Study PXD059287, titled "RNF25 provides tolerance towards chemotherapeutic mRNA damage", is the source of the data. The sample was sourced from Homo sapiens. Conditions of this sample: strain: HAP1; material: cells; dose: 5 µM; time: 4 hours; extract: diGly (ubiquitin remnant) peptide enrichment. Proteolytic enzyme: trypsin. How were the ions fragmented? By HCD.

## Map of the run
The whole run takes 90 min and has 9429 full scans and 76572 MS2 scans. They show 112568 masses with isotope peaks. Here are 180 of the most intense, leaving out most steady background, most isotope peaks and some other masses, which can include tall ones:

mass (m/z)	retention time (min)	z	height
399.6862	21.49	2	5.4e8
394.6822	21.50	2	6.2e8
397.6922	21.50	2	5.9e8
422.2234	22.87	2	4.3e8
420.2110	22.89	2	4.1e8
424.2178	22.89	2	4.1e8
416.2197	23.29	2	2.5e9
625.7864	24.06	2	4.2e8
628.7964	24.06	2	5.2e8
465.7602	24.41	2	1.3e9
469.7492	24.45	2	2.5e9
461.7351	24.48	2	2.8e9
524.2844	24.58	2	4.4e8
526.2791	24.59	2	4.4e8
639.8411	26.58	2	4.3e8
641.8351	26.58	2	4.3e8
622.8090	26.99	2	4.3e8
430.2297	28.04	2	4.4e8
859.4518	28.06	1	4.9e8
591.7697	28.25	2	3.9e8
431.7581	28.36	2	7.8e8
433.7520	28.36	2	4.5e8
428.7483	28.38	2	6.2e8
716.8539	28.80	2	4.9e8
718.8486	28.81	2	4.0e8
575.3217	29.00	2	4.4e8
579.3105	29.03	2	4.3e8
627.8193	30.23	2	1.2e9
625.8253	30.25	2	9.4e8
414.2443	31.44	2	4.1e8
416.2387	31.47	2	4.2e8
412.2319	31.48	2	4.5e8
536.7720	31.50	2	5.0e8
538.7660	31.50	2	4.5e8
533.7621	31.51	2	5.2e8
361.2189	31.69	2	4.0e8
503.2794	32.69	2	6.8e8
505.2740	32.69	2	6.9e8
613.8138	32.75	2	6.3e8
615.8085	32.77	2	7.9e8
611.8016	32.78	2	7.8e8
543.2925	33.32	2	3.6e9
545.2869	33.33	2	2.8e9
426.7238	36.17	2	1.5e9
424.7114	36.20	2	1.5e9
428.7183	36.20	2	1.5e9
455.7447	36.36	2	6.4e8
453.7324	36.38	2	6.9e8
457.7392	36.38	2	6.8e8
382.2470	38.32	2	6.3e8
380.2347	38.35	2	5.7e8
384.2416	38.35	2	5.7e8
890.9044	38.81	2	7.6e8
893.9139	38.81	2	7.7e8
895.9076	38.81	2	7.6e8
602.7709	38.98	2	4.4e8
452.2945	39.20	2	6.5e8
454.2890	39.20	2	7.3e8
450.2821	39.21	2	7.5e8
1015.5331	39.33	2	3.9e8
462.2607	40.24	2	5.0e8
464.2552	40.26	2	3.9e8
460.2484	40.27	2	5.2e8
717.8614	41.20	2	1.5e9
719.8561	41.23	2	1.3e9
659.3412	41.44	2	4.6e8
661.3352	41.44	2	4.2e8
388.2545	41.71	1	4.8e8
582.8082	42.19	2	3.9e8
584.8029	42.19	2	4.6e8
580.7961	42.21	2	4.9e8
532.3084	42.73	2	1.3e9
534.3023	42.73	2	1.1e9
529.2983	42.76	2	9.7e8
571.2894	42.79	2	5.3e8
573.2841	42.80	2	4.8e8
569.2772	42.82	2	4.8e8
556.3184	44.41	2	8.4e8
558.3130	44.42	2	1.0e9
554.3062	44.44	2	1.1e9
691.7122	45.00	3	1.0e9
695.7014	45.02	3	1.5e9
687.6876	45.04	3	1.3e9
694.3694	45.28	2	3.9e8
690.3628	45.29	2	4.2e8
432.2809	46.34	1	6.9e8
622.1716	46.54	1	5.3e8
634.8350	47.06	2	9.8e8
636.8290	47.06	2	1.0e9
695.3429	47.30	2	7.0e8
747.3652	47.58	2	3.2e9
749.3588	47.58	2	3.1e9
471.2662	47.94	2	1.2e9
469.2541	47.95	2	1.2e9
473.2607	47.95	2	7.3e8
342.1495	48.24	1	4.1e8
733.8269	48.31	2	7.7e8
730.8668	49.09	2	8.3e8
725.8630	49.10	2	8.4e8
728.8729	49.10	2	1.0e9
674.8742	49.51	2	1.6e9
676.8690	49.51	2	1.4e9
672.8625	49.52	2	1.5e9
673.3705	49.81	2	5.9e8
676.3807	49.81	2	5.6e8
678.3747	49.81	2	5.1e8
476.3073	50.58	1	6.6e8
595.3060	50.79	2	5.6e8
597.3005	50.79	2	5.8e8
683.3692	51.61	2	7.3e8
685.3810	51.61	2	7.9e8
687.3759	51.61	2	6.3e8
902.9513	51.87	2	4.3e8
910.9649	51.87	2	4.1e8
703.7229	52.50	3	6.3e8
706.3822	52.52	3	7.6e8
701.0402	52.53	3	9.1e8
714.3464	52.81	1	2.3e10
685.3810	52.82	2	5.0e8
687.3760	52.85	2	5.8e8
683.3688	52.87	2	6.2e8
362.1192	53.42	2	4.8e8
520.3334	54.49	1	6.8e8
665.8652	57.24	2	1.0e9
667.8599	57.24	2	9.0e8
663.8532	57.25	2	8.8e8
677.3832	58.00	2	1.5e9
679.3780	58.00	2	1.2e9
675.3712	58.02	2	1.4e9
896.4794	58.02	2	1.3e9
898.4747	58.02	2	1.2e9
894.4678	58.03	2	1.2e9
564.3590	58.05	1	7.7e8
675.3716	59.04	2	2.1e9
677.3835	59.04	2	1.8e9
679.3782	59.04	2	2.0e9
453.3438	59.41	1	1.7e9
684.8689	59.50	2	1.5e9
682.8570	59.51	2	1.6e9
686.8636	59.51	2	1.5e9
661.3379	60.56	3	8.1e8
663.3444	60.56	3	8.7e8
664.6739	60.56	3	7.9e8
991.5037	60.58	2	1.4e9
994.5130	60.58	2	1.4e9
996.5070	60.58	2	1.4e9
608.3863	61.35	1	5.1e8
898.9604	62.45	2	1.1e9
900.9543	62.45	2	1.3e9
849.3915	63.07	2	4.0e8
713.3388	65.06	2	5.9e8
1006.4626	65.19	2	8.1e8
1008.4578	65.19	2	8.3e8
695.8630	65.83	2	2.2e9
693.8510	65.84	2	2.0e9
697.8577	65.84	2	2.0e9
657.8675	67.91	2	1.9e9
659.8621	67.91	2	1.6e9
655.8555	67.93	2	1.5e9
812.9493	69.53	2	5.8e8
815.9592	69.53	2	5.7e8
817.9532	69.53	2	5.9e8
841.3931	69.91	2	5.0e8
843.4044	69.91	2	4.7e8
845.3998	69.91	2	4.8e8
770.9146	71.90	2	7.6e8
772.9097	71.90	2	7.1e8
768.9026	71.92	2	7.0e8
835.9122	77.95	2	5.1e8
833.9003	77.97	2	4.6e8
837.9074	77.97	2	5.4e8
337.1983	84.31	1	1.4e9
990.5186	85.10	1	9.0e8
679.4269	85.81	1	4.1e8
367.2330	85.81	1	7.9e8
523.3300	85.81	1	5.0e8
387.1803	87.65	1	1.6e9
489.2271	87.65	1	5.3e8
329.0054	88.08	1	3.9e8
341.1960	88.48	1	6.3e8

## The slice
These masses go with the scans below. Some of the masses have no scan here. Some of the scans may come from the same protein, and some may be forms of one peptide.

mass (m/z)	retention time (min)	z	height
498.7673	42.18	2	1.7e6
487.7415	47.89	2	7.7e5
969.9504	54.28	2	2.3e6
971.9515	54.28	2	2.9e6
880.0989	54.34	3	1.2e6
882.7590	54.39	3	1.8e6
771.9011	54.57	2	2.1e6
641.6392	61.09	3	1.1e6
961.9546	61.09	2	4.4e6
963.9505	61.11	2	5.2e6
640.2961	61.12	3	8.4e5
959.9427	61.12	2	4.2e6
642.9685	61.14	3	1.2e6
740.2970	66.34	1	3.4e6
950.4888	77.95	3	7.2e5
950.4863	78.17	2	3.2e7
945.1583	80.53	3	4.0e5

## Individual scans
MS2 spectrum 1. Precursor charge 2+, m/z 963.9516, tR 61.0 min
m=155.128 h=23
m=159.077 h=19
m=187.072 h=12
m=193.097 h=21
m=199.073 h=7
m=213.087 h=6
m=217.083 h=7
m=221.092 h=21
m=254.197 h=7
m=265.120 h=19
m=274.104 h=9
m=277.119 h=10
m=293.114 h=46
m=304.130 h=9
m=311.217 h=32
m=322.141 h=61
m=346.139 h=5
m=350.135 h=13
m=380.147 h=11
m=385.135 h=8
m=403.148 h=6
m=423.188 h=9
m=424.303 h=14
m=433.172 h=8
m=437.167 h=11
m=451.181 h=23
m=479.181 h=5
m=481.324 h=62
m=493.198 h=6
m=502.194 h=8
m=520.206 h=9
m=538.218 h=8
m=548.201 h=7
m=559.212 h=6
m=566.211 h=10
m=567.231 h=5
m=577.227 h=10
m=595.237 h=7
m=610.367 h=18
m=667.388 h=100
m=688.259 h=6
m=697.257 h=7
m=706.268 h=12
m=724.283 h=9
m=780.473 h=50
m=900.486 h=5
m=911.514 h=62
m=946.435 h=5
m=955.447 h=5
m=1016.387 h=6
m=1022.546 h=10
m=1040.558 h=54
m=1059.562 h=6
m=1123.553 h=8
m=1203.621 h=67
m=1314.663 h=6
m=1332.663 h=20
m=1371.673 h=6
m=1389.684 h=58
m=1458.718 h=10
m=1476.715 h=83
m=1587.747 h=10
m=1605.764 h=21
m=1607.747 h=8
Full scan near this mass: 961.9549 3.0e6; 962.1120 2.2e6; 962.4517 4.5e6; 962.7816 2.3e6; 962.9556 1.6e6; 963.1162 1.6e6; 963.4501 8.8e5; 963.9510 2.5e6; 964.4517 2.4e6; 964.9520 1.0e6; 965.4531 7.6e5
Best match: TGYESGEYEMLGEGLGVK[Label:13C(6)15N(2)]
Probability: 99%
Source protein: Dynactin subunit 2 (DCTN2, Q13561)
Ion assignments:
667.388 → y7
1476.715 → y14
1203.621 → y11
911.514 → y9
481.324 → y5
322.141 → b3
1389.684 → y13
1040.558 → y10
780.473 → y8
293.114 → internal YE
311.217 → y3
155.128 → y1
451.181 → b4
1605.764 → y15
193.097 → internal GY-CO
221.092 → internal GY
1332.663 → y12
159.077 → b2
265.120 → internal YE-CO
610.367 → y6
424.303 → y4
350.135 → internal GYE
706.268 → b7-H2O
187.072 → internal GE
380.147 → internal YES
437.167 → internal GYES
1022.546 → y10-H2O
1587.747 → y15-H2O
577.227 → b6-H2O
1458.718 → y14-H2O
520.206 → b5-H2O
423.188 → a4
274.104 → internal ESG
724.283 → b7
304.130 → b3-H2O
433.172 → b4-H2O
538.218 → b5
199.073 → internal ES-H2O
217.083 → internal ES
254.197 → y2
595.237 → b6
403.148 → internal ESGE
1371.673 → y13-H2O
1016.387 → b9
1314.663 → y12-H2O
479.181 → internal GEYE

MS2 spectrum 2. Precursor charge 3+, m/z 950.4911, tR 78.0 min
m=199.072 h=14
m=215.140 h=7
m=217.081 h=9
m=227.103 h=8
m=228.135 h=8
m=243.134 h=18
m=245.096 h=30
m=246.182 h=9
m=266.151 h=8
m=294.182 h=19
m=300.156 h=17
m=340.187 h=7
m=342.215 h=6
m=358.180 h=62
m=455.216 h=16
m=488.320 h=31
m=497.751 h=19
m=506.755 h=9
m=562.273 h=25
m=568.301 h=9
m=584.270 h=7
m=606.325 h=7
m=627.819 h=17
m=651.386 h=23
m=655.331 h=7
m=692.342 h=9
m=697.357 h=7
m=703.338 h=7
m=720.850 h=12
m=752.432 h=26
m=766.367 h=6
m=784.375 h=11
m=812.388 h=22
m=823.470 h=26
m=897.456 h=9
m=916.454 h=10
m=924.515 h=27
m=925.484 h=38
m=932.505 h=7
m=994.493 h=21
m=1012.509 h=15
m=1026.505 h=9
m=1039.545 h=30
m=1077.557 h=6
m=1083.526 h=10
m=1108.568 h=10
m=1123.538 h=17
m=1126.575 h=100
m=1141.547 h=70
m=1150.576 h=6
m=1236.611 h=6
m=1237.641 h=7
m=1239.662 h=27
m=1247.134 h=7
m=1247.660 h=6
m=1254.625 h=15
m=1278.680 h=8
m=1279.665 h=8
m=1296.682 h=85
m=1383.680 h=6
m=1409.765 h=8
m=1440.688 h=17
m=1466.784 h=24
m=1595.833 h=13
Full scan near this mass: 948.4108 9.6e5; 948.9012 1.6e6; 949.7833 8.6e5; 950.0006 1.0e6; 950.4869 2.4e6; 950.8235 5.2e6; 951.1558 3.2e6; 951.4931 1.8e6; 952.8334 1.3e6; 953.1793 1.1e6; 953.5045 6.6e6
Best match: M[Oxidation]PIPELDLSELEGLGLSDTATYK[GG]VK
Probability: 95%
Source protein: Protein AF1q (MLLT11, Q13015)
Ion assignments:
1126.575 → y9
1296.682 → y11
1141.547 → b10
358.180 → b3
488.320 → y3
245.096 → b2
1039.545 → y8
924.515 → y7
1239.662 → y10
752.432 → y5
823.470 → y6
1466.784 → y13
651.386 → y4
812.388 → b7
994.493 → b9-H2O
294.182 → b3-CH4SO
243.134 → internal EL
1440.688 → b13
300.156 → internal LEG
1123.538 → b10-H2O
455.216 → internal PELD
1254.625 → b11
1012.509 → b9
199.072 → internal SE-H2O
1595.833 → y14
1108.568 → y9-H2O
217.081 → internal SE
568.301 → internal PELDL
246.182 → y2
228.135 → internal GLG
1278.680 → y11-H2O
1279.665 → y11-NH3
1409.765 → y12
227.103 → internal PE
340.187 → internal IPE
215.140 → internal EL-CO
584.270 → b5
655.331 → internal PELDLS
1237.641 → y22-H2O^2
697.357 → b6
606.325 → internal TYK[GG]V
1383.680 → b12
1236.611 → b11-H2O
342.215 → internal K[GG]V

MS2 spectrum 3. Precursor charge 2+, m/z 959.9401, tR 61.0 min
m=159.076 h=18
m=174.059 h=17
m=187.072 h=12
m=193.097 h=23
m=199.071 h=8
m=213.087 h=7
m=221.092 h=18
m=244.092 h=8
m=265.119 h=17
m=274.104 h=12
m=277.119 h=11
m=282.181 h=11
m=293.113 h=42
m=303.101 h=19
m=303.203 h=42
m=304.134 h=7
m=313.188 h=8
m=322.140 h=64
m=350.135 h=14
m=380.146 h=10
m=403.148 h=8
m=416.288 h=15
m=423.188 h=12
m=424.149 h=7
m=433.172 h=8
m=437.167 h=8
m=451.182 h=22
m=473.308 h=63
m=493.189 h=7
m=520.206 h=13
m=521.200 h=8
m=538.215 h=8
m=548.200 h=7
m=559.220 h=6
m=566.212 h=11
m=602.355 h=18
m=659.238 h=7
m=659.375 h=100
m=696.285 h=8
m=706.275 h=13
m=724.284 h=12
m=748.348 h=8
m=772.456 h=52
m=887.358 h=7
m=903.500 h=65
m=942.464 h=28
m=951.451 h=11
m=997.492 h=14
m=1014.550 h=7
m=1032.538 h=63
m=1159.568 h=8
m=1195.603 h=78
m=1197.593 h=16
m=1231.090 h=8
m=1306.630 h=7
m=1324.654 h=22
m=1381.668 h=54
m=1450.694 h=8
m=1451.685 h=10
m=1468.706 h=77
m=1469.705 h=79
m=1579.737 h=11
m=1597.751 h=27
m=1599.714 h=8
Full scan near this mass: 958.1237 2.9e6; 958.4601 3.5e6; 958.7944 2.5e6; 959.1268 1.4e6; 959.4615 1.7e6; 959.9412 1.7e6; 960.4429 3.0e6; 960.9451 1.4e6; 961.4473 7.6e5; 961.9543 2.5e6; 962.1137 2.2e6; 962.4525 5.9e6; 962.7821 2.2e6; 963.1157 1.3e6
Against scan 1, the neutral mass is about 8.02 Da lighter. The peaks in common include scan 1's b2, b3, b4, b5 and b7. Shifted by that mass: scan 1's y3 to 303.203, y4 to 416.288, y5 to 473.308, y6 to 602.355, y7 to 659.375.
Best match: TGYESGEYEMLGEGLGVK
Probability: 99%
Source protein: Dynactin subunit 2 (DCTN2, Q13561)
Ion assignments:
659.375 → y7
1469.705 → y14 13C
1195.603 → y11
1468.706 → y14
903.500 → y9
322.140 → b3
473.308 → y5
1032.538 → y10
1381.668 → y13
772.456 → y8
303.203 → y3
293.113 → internal YE
1597.751 → y15
193.097 → internal GY-CO
1324.654 → y12
451.182 → b4
159.076 → b2
221.092 → internal GY
602.355 → y6
265.119 → internal YE-CO
416.288 → y4
350.135 → internal GYE
706.275 → b7-H2O
520.206 → b5-H2O
187.072 → internal GE
724.284 → b7
274.104 → internal ESG
423.188 → a4
1579.737 → y15-H2O
380.146 → internal YES
1451.685 → y14-NH3
1450.694 → y14-H2O
696.285 → a7
437.167 → internal GYES
244.092 → internal GEG
433.172 → b4-H2O
538.215 → b5
403.148 → internal ESGE
1306.630 → y12-H2O
887.358 → b8
304.134 → b3-H2O

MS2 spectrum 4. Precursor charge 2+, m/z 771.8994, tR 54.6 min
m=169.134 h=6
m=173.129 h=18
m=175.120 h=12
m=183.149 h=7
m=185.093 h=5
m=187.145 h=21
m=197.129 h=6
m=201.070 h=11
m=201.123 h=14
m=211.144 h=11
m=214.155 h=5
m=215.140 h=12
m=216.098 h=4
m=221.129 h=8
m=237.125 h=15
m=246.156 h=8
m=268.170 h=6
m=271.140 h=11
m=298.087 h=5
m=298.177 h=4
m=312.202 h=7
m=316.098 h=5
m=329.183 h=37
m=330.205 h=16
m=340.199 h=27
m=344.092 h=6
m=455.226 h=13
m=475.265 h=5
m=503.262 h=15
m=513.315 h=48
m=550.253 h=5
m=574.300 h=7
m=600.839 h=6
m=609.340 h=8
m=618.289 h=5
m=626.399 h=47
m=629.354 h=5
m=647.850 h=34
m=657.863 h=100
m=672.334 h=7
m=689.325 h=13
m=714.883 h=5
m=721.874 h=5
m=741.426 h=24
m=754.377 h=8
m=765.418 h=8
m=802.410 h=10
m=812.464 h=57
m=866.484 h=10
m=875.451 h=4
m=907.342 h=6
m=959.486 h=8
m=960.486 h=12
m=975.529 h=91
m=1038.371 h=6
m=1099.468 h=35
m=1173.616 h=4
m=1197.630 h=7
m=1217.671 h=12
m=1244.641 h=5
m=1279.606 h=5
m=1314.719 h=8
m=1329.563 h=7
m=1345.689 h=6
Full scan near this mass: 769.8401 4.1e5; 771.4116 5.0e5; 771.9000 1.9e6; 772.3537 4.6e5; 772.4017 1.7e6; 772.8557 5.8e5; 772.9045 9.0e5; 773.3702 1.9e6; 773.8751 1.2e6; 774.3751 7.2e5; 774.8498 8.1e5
Best match: [Acetyl]-ADPK[GG]YADLPGIAR
Probability: 99%
Source protein: Dynactin subunit 2 (DCTN2, Q13561)
Ion assignments:
657.863 → y11^2
975.529 → y9
812.464 → y8
513.315 → y5
626.399 → y6
340.199 → internal PK[GG]
741.426 → y7
503.262 → internal PK[GG]Y
455.226 → internal DPK[GG]
689.325 → internal PK[GG]YAD
1217.671 → y10
175.120 → y1
211.144 → internal LP
802.410 → internal PK[GG]YADL
1314.719 → y11
246.156 → y2
609.340 → y10^2
312.202 → internal PK[GG]-CO
183.149 → internal LP-CO
574.300 → internal PK[GG]YA
618.289 → internal DPK[GG]Y

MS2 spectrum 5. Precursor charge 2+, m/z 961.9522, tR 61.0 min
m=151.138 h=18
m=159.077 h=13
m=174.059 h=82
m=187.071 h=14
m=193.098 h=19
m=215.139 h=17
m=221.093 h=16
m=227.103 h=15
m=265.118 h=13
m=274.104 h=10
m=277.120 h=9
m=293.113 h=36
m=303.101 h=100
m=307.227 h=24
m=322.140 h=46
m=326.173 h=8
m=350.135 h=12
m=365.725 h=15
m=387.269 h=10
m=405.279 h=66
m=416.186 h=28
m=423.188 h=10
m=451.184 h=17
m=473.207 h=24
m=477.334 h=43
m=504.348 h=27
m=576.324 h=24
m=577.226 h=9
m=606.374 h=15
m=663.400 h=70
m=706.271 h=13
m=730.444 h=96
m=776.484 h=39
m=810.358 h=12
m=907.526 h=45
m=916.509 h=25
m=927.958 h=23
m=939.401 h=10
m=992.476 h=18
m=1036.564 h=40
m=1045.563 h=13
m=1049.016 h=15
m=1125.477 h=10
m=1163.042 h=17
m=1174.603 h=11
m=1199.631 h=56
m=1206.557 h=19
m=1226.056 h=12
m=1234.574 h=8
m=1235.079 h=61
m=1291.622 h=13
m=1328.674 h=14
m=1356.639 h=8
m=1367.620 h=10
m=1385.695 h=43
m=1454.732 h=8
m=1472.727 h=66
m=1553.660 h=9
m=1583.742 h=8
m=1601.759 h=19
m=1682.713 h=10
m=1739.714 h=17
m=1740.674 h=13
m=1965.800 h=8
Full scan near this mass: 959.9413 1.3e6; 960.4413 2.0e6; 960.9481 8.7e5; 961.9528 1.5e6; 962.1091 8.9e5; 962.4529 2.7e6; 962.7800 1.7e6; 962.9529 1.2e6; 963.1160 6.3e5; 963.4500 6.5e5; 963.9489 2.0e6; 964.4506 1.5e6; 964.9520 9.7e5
Relative to scan 3, the neutral mass is about 4.02 Da heavier. Recurring here: that scan's b2, b3 and b4. Shifted by that mass: scan 3's y3 to 307.227, y5 to 477.334, y6 to 606.374, y7 to 663.400, y8 to 776.484.
Best match: TGYESGEYEMLGEGLGVK[Label:2H(4)]
Probability: 99%
Source protein: Dynactin subunit 2 (DCTN2, Q13561)
Ion assignments:
663.400 → y7
1472.727 → y14
1199.631 → y11
322.140 → b3
907.526 → y9
477.334 → y5
1385.695 → y13
1036.564 → y10
776.484 → y8
307.227 → y3
1601.759 → y15
151.138 → y1
451.184 → b4
606.374 → y6
1328.674 → y12
706.271 → b7-H2O
159.077 → b2
350.135 → internal GYE
274.104 → internal ESG
423.188 → a4
577.226 → b6-H2O
1454.732 → y14-H2O

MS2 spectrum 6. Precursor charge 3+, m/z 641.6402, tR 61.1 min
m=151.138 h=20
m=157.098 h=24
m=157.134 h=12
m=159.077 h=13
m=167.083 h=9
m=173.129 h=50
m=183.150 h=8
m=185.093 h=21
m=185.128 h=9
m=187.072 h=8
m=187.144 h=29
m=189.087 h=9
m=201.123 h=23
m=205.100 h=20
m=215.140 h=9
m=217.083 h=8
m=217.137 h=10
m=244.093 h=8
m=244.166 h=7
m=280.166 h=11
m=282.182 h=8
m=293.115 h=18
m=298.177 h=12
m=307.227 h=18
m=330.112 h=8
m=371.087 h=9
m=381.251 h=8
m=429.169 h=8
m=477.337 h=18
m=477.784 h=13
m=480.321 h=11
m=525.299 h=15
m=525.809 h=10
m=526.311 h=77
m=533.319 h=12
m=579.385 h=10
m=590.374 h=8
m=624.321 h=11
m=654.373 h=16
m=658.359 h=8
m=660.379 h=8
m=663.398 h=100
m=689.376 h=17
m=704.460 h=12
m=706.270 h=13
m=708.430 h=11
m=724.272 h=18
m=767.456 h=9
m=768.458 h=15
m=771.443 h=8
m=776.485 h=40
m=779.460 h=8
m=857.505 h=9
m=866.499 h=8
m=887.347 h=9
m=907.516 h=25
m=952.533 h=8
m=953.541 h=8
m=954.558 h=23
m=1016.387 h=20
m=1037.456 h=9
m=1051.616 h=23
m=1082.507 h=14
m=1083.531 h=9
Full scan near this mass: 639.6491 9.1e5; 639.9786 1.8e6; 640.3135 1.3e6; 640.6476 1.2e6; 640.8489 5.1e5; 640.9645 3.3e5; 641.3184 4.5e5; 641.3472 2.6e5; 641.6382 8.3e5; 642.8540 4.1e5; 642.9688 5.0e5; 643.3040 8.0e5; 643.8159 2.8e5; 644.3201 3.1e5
The same neutral mass as scan 5, at another charge and at about the same time. The peaks in common include scan 5's b2, y1, y3, y5, y7, y8 and y9.
Best match: TGYESGEYEMLGEGLGVK[Label:2H(4)]
Probability: 99%
Source protein: Dynactin subunit 2 (DCTN2, Q13561)
Ion assignments:
663.398 → y7
776.485 → y8
907.516 → y9
151.138 → y1
1016.387 → b9
307.227 → y3
724.272 → b7
477.337 → y5
159.077 → b2
706.270 → b7-H2O
887.347 → b8
244.093 → internal GEG

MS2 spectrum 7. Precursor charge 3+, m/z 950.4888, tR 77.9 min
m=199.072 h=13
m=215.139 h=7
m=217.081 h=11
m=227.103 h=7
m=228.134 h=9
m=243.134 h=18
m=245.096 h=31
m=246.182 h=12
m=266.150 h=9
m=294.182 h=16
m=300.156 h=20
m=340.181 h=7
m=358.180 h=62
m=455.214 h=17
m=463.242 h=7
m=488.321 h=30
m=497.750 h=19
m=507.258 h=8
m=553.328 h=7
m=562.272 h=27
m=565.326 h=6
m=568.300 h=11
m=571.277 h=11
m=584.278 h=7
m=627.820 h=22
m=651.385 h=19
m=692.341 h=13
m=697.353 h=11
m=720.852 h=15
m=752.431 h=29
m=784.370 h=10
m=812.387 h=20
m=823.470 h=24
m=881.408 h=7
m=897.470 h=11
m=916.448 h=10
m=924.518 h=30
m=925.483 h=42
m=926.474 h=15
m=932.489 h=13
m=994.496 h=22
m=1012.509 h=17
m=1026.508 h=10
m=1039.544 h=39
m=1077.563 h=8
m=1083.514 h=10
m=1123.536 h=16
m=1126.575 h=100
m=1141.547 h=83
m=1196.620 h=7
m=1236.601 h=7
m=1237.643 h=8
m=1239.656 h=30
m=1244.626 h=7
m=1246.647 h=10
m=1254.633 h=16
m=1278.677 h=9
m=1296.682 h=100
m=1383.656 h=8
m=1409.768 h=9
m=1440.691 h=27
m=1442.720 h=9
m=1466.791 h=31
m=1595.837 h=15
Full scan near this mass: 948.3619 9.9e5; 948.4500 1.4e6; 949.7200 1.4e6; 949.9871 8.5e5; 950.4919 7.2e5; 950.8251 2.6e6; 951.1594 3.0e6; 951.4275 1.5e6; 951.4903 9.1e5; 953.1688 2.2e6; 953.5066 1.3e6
The same precursor as scan 2 and at about the same time. Shared peaks include scan 2's y7, y8, y9, y10, y11, y12, y13 and y14.
Best match: M[Oxidation]PIPELDLSELEGLGLSDTATYK[GG]VK
Probability: 95%
Source protein: Protein AF1q (MLLT11, Q13015)
Ion assignments:
1126.575 → y9
1296.682 → y11
1141.547 → b10
358.180 → b3
1039.544 → y8
1466.791 → y13
245.096 → b2
488.321 → y3
924.518 → y7
1239.656 → y10
752.431 → y5
1440.691 → b13
823.470 → y6
994.496 → b9-H2O
812.387 → b7
300.156 → internal LEG
651.385 → y4
243.134 → internal EL
455.214 → internal PELD
1012.509 → b9
1123.536 → b10-H2O
294.182 → b3-CH4SO
1254.633 → b11
1595.837 → y14
199.072 → internal SE-H2O
246.182 → y2
568.300 → internal PELDL
697.353 → b6
217.081 → internal SE
1246.647 → y22^2
228.134 → internal GLG
1409.768 → y12
1278.677 → y11-H2O
1237.643 → y22-H2O^2
507.258 → internal TYK[GG]
584.278 → b5
215.139 → internal EL-CO
227.103 → internal PE

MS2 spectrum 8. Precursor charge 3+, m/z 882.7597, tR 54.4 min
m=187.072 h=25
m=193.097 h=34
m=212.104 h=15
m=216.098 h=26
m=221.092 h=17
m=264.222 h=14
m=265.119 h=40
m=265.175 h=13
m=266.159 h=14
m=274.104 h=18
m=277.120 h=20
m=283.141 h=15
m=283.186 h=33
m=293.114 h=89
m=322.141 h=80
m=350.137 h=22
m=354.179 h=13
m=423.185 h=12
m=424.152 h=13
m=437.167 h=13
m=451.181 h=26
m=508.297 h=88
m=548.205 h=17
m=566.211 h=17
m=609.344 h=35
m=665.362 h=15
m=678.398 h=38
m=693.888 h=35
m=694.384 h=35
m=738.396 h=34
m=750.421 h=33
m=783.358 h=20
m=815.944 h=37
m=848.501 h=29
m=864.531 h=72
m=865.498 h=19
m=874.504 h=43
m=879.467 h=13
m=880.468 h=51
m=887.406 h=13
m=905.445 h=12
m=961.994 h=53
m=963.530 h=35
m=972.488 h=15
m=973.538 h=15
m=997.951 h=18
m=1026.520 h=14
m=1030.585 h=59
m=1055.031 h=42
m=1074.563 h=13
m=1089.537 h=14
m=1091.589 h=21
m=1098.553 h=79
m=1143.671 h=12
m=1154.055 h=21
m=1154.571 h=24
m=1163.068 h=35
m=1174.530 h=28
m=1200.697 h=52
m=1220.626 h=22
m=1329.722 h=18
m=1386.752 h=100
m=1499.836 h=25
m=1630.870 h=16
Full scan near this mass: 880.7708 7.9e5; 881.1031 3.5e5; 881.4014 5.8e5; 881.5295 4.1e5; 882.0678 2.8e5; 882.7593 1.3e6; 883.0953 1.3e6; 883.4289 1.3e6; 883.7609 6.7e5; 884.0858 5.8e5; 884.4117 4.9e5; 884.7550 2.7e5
Relative to scan 1, the neutral mass is about 719.37 Da heavier. Recurring here: that scan's b3 and b4. Moved by the same mass: scan 1's y1 to 874.504 (y7 here), y3 to 1030.585 (y9 here), y4 to 1143.671 (y10 here), y5 to 1200.697 (y11 here), y6 to 1329.722 (y12 here).
Best match: TGYESGEYEMLGEGLGVK[Label:13C(6)15N(2)]ETPQQK[Label:13C(6)15N(2)]
Probability: 99%
Source protein: Dynactin subunit 2 (DCTN2, Q13561)
Ion assignments:
1386.752 → y13
293.114 → internal YE
508.297 → y4
322.141 → b3
1098.553 → y20^2
1030.585 → y9
961.994 → y17^2
1200.697 → y11
880.468 → y16^2
874.504 → y7
1055.031 → y19^2
265.119 → internal YE-CO
815.944 → y15^2
694.384 → y13^2 13C
693.888 → y13^2
609.344 → y5
1163.068 → y21^2
193.097 → internal GY-CO
738.396 → y6
283.186 → y2
750.421 → y14^2
451.181 → b4
1499.836 → y14
187.072 → internal GE
1154.571 → y21-NH3^2
350.137 → internal GYE
1154.055 → y21-H2O^2
274.104 → internal ESG
1329.722 → y12
221.092 → internal GY
1630.870 → y15
665.362 → y12^2
266.159 → y2-NH3
1026.520 → y18^2
1089.537 → y20-H2O^2
354.179 → internal PQQ
437.167 → internal GYES
265.175 → y2-H2O
424.152 → internal YEM
1143.671 → y10
423.185 → a4

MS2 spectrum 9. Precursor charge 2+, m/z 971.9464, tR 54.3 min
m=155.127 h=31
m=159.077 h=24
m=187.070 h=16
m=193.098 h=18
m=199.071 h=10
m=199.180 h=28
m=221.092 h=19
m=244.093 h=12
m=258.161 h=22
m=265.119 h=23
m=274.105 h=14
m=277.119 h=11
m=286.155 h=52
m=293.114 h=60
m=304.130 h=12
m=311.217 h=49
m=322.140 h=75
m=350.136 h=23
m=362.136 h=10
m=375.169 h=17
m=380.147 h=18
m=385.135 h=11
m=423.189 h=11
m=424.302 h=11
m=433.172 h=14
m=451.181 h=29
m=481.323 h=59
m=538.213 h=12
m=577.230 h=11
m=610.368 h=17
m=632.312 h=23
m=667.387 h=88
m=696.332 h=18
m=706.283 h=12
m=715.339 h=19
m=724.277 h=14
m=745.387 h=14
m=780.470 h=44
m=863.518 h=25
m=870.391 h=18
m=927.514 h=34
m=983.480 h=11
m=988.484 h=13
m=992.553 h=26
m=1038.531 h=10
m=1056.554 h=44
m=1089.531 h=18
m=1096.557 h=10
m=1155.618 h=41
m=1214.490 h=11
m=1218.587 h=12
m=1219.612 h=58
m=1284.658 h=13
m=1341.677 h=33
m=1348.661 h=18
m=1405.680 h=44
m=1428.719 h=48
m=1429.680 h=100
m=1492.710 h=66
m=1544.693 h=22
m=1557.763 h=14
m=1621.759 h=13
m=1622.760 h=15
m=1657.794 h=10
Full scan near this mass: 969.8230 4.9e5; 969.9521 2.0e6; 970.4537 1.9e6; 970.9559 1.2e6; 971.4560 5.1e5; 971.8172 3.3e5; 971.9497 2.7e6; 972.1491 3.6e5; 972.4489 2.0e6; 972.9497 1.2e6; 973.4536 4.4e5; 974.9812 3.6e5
Relative to scan 1, the neutral mass is about 15.99 Da heavier. The peaks in common include scan 1's b7, y1, y3, y4, y5, y6, y7 and y8. Shifted by that mass: that scan's y9 to 927.514, y10 to 1056.554, y11 to 1219.612, y12 to 1348.661, y13 to 1405.680.
Best match: TGYESGEYEM[Oxidation]LGEGLGVK[Label:13C(6)15N(2)]
Probability: 99%
Source protein: Dynactin subunit 2 (DCTN2, Q13561)
Ion assignments:
667.387 → y7
322.140 → b3
1492.710 → y14
293.114 → internal YE
481.323 → y5
1219.612 → y11
311.217 → y3
1428.719 → y14-CH4SO
780.470 → y8
1405.680 → y13
1056.554 → y10
1155.618 → y11-CH4SO
927.514 → y9
1341.677 → y13-CH4SO
155.127 → y1
451.181 → b4
992.553 → y10-CH4SO
159.077 → b2
350.136 → internal GYE
265.119 → internal YE-CO
221.092 → internal GY
380.147 → internal YES
193.098 → internal GY-CO
1348.661 → y12
610.368 → y6
187.070 → internal GE
1622.760 → y15 13C
724.277 → b7
1557.763 → y15-CH4SO
433.172 → b4-H2O
274.105 → internal ESG
1621.759 → y15
1284.658 → y12-CH4SO
304.130 → b3-H2O
244.093 → internal GEG
538.213 → b5
423.189 → a4
424.302 → y4
577.230 → b6-H2O
362.136 → internal YES-H2O
1038.531 → y10-H2O

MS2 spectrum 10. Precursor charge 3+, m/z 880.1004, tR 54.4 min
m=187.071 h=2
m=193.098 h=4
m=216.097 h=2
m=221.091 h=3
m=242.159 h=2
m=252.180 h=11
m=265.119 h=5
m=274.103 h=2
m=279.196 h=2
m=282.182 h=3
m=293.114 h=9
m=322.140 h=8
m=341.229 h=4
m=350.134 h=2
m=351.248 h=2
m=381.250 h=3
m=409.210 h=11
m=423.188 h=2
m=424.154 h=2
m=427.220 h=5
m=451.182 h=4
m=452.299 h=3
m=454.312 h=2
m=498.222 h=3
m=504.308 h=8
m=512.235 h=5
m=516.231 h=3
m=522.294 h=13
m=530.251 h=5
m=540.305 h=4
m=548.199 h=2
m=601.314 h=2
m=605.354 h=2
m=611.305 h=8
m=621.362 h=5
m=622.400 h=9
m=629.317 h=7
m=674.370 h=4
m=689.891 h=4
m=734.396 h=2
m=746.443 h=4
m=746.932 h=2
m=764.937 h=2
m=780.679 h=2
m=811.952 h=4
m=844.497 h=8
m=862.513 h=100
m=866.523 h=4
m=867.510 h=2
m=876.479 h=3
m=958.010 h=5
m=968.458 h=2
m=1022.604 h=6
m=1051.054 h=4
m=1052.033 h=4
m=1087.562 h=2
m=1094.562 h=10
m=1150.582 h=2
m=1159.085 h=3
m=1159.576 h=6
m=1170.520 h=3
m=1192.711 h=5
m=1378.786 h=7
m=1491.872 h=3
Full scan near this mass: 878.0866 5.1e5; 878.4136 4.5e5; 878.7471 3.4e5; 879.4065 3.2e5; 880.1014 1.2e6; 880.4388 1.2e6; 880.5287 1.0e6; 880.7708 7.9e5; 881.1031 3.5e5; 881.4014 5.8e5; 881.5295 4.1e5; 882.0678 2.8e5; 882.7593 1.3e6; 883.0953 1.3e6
Against scan 6, this peptide measures about 715.38 Da heavier. Moved by the same mass: that scan's y1 to 866.523 (y7 here), y3 to 1022.604 (y9 here), y5 to 1192.711 (y11 here), y7 to 1378.786 (y13 here), y8 to 1491.872 (y14 here).
Best match: TGYESGEYEMLGEGLGVK[Label:2H(4)]ETPQQK[Label:2H(4)]
Probability: 99%
Source protein: Dynactin subunit 2 (DCTN2, Q13561)
Ion assignments:
1094.562 → y20^2
322.140 → b3
504.308 → y4
1378.786 → y13
1022.604 → y9
1159.576 → y21^2 13C
1192.711 → y11
958.010 → y17^2
811.952 → y15^2
866.523 → y7
1051.054 → y19^2
689.891 → y13^2
451.182 → b4
746.443 → y14^2
1159.085 → y21^2
876.479 → y16^2
1491.872 → y14
274.103 → internal ESG
605.354 → y5
1150.582 → y21-NH3^2
279.196 → y2
350.134 → internal GYE
423.188 → a4
734.396 → y6
424.154 → internal YEM

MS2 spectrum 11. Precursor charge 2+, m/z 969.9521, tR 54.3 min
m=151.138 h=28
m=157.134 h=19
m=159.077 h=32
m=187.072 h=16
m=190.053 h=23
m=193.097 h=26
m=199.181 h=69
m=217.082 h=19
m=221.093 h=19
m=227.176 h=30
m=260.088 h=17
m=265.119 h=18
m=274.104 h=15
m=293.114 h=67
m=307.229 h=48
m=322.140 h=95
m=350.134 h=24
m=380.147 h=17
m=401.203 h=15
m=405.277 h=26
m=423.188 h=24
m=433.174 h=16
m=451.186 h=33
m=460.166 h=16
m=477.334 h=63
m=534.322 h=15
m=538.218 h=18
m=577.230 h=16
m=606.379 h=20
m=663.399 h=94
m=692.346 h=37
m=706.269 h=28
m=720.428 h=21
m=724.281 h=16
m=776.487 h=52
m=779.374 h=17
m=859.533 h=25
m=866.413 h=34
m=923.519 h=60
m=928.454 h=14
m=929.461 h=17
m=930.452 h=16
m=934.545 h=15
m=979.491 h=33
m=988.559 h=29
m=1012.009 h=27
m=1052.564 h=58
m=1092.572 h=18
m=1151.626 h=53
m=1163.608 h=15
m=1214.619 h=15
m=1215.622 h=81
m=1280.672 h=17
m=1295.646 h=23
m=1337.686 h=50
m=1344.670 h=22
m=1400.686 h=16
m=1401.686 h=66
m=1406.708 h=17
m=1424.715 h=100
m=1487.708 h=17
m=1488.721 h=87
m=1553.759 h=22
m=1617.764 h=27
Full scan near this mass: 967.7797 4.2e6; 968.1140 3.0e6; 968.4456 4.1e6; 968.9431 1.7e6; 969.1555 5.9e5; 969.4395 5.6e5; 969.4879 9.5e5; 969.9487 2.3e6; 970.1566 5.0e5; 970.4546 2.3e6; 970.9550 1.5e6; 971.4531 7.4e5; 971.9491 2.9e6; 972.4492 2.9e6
Compared with scan 6, this peptide measures about 15.99 Da heavier. Recurring here: that scan's b2, b7, y1, y3, y5, y7 and y8. Moved by the same mass: that scan's y9 to 923.519.
Best match: TGYESGEYEM[Oxidation]LGEGLGVK[Label:2H(4)]
Probability: 99%
Source protein: Dynactin subunit 2 (DCTN2, Q13561)
Ion assignments:
322.140 → b3
663.399 → y7
1488.721 → y14
1215.622 → y11
293.114 → internal YE
1401.686 → y13
477.334 → y5
923.519 → y9
1052.564 → y10
1151.626 → y11-CH4SO
776.487 → y8
1337.686 → y13-CH4SO
307.229 → y3
692.346 → y13-H2O^2
451.186 → b4
159.077 → b2
988.559 → y10-CH4SO
151.138 → y1
706.269 → b7-H2O
1617.764 → y15
193.097 → internal GY-CO
350.134 → internal GYE
423.188 → a4
1344.670 → y12
1553.759 → y15-CH4SO
606.379 → y6
217.082 → internal ES
221.093 → internal GY
538.218 → b5
265.119 → internal YE-CO
380.147 → internal YES
1280.672 → y12-CH4SO
187.072 → internal GE
433.174 → b4-H2O
577.230 → b6-H2O
724.281 → b7
274.104 → internal ESG

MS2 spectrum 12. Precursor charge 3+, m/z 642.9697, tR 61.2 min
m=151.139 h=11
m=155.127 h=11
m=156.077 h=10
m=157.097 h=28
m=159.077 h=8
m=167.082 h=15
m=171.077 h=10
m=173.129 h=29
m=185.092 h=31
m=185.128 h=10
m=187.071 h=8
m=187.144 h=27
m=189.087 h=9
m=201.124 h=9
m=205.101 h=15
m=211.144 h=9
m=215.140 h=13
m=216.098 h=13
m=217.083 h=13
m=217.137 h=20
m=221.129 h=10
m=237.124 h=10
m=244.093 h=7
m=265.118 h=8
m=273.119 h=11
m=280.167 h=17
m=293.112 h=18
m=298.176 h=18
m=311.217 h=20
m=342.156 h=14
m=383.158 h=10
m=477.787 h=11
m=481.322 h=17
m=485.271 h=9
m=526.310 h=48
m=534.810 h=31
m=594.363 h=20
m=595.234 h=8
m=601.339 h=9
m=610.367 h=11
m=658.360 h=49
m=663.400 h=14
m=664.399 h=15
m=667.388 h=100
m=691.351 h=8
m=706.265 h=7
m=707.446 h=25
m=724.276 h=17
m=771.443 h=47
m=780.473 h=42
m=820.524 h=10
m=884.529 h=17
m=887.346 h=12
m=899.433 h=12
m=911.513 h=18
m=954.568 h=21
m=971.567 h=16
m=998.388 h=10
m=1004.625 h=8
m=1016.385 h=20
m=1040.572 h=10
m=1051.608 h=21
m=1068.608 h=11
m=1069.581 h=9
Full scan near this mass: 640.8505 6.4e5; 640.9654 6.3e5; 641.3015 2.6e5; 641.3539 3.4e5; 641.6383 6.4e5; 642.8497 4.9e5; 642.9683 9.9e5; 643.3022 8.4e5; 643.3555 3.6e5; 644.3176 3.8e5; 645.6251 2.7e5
The same neutral mass as scan 1, in a different charge state and at about the same time. Shared peaks include that scan's b9, y1, y3, y5, y6, y7, y8 and y9.
Best match: TGYESGEYEMLGEGLGVK[Label:13C(6)15N(2)]
Probability: 99%
Source protein: Dynactin subunit 2 (DCTN2, Q13561)
Ion assignments:
667.388 → y7
780.473 → y8
311.217 → y3
1016.385 → b9
911.513 → y9
481.322 → y5
724.276 → b7
887.346 → b8
610.367 → y6
155.127 → y1
998.388 → b9-H2O
159.077 → b2
595.234 → b6
706.265 → b7-H2O
244.093 → internal GEG

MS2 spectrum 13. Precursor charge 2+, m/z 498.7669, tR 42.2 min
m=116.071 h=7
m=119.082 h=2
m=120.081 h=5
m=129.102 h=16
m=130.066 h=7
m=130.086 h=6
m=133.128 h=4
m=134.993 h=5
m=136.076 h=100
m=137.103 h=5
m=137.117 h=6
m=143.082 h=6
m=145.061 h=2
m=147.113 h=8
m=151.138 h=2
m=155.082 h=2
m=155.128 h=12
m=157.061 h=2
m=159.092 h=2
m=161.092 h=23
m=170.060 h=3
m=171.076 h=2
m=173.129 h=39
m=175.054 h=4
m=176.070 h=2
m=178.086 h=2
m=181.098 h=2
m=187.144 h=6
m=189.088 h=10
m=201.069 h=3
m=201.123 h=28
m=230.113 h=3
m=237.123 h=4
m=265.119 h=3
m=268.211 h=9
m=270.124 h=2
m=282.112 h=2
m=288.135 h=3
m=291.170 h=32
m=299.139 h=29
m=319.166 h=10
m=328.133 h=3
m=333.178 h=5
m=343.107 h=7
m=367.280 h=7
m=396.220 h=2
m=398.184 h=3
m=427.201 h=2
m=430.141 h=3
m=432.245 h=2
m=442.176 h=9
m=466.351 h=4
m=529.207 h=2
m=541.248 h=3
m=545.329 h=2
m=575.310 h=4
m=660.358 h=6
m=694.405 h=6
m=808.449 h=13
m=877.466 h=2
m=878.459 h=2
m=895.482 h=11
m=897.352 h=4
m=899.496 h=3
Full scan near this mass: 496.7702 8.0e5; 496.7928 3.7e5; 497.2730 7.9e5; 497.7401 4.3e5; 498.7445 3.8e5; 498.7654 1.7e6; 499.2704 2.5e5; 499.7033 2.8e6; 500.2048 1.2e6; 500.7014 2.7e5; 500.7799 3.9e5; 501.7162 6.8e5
Best match: TSNC[+125.0477]VVLK[+8.0142]
Probability: 90%
Source protein: Mitochondrial translation release factor in rescue (MTRFR, Q9H3J6)
Ion assignments:
161.092 → a2
808.449 → y6
155.128 → y1
895.482 → y7
189.088 → b2
268.211 → y2
367.280 → y3
137.117 → y1-H2O
694.405 → y5
466.351 → y4
171.076 → b2-H2O
878.459 → y7-NH3
396.220 → y6-NH3^2
877.466 → y7-H2O

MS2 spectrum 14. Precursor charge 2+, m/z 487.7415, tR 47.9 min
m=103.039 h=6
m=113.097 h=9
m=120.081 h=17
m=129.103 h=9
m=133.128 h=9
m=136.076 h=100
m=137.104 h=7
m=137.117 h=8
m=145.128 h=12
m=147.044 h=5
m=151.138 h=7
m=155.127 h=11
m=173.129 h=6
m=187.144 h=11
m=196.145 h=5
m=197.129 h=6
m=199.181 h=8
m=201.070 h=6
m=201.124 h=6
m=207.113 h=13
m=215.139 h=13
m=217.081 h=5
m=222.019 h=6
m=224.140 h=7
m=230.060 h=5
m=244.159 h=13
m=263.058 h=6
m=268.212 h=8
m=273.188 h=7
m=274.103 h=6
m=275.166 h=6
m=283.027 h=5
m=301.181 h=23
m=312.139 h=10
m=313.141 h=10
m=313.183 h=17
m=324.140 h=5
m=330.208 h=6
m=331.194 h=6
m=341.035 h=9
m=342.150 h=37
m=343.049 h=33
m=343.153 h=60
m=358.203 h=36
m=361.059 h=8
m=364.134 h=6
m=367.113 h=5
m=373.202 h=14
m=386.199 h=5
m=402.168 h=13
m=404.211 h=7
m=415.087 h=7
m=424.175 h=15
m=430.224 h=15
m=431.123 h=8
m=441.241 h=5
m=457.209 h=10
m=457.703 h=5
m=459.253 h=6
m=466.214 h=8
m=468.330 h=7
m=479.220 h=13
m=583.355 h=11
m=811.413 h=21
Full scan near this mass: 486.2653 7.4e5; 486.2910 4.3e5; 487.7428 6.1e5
Best match: YC[+125.0477]DSLLK[+8.0142]
Probability: 85%
Other contenders: another sequence or form, 15%
Source protein: Cullin-1 (CUL1, Q13616)
Ion assignments:
136.076 → Imm-Y
811.413 → y6
155.127 → y1
583.355 → y5
137.117 → y1-H2O
268.212 → y2
431.123 → internal C[+125.0477]DS
468.330 → y4
364.134 → a2

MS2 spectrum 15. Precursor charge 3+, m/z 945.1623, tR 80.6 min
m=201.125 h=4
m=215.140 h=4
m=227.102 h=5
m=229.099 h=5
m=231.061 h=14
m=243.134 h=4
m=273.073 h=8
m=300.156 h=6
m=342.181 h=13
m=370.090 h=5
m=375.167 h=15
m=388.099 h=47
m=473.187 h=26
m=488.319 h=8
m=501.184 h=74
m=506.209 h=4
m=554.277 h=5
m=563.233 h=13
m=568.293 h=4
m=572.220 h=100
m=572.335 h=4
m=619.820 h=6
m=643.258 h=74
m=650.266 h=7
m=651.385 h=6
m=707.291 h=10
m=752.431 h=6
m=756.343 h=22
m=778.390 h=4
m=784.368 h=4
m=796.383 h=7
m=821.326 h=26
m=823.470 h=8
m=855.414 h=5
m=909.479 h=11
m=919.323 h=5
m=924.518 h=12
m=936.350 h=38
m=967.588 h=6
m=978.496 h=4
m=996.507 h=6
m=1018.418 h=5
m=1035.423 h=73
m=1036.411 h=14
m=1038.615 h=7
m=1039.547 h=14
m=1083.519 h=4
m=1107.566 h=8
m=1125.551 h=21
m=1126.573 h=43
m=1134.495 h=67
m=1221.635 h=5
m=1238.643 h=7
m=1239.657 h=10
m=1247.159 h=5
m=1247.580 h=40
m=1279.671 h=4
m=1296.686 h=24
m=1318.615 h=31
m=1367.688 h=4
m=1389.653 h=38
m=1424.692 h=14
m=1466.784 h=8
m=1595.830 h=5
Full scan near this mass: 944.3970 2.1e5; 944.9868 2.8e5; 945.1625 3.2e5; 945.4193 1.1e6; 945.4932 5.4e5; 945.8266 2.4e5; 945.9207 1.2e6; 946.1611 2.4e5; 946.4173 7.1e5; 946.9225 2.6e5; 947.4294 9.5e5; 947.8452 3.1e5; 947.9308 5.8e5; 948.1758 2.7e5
Relative to scan 7, the neutral mass is about 15.98 Da lighter. Recurring here: that scan's y6, y7, y8, y9, y10, y11, y13 and y14. Moved by the same mass: scan 7's b9 to 996.507, b10 to 1125.551, b11 to 1238.643, b13 to 1424.692.
Best match: MPIPELDLSELEGLGLSDTATYK[GG]VK
Probability: 99%
Source protein: Protein AF1q (MLLT11, Q13015)
Ion assignments:
1126.573 → y9
1296.686 → y11
1125.551 → b10
1039.547 → y8
1424.692 → b13
342.181 → b3
924.518 → y7
909.479 → b8
1239.657 → y10
488.319 → y3
1466.784 → y13
823.470 → y6
796.383 → b7
1238.643 → b11
752.431 → y5
651.385 → y4
996.507 → b9
300.156 → internal LEG
1221.635 → y10-H2O
229.099 → b2
1595.830 → y14
1279.671 → y11-NH3
778.390 → b7-H2O
978.496 → b9-H2O
1367.688 → b12

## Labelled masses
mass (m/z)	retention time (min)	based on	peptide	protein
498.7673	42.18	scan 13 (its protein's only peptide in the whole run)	TSNC[+125.0477]VVLK[+8.0142]	MTRFR (rests on one peptide)
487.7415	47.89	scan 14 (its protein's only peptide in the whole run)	YC[+125.0477]DSLLK[+8.0142]	CUL1 (rests on one peptide)
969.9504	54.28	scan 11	TGYESGEYEM[Oxidation]LGEGLGVK[Label:2H(4)]	DCTN2
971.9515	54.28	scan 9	TGYESGEYEM[Oxidation]LGEGLGVK[Label:13C(6)15N(2)]	DCTN2
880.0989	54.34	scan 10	TGYESGEYEMLGEGLGVK[Label:2H(4)]ETPQQK[Label:2H(4)]	DCTN2
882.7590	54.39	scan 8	TGYESGEYEMLGEGLGVK[Label:13C(6)15N(2)]ETPQQK[Label:13C(6)15N(2)]	DCTN2
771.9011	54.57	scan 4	[Acetyl]-ADPK[GG]YADLPGIAR	DCTN2
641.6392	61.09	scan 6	TGYESGEYEMLGEGLGVK[Label:2H(4)]	DCTN2
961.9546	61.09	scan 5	TGYESGEYEMLGEGLGVK[Label:2H(4)]	DCTN2
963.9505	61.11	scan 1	TGYESGEYEMLGEGLGVK[Label:13C(6)15N(2)]	DCTN2
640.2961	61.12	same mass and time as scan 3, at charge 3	TGYESGEYEMLGEGLGVK	DCTN2
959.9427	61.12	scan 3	TGYESGEYEMLGEGLGVK	DCTN2
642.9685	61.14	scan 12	TGYESGEYEMLGEGLGVK[Label:13C(6)15N(2)]	DCTN2
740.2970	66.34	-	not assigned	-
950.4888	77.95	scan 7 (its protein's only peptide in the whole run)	M[Oxidation]PIPELDLSELEGLGLSDTATYK[GG]VK	MLLT11 (rests on one peptide)
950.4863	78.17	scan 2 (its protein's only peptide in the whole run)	M[Oxidation]PIPELDLSELEGLGLSDTATYK[GG]VK	MLLT11 (rests on one peptide)
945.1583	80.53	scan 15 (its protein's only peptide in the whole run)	MPIPELDLSELEGLGLSDTATYK[GG]VK	MLLT11 (rests on one peptide)

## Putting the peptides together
- Scans 1, 3, 4, 5, 6, 8, 9, 10, 11 and 12: 3 peptides of Dynactin subunit 2 (DCTN2, Q13561). These scans cover residues 2-14 and 79-102 of its 401 residues.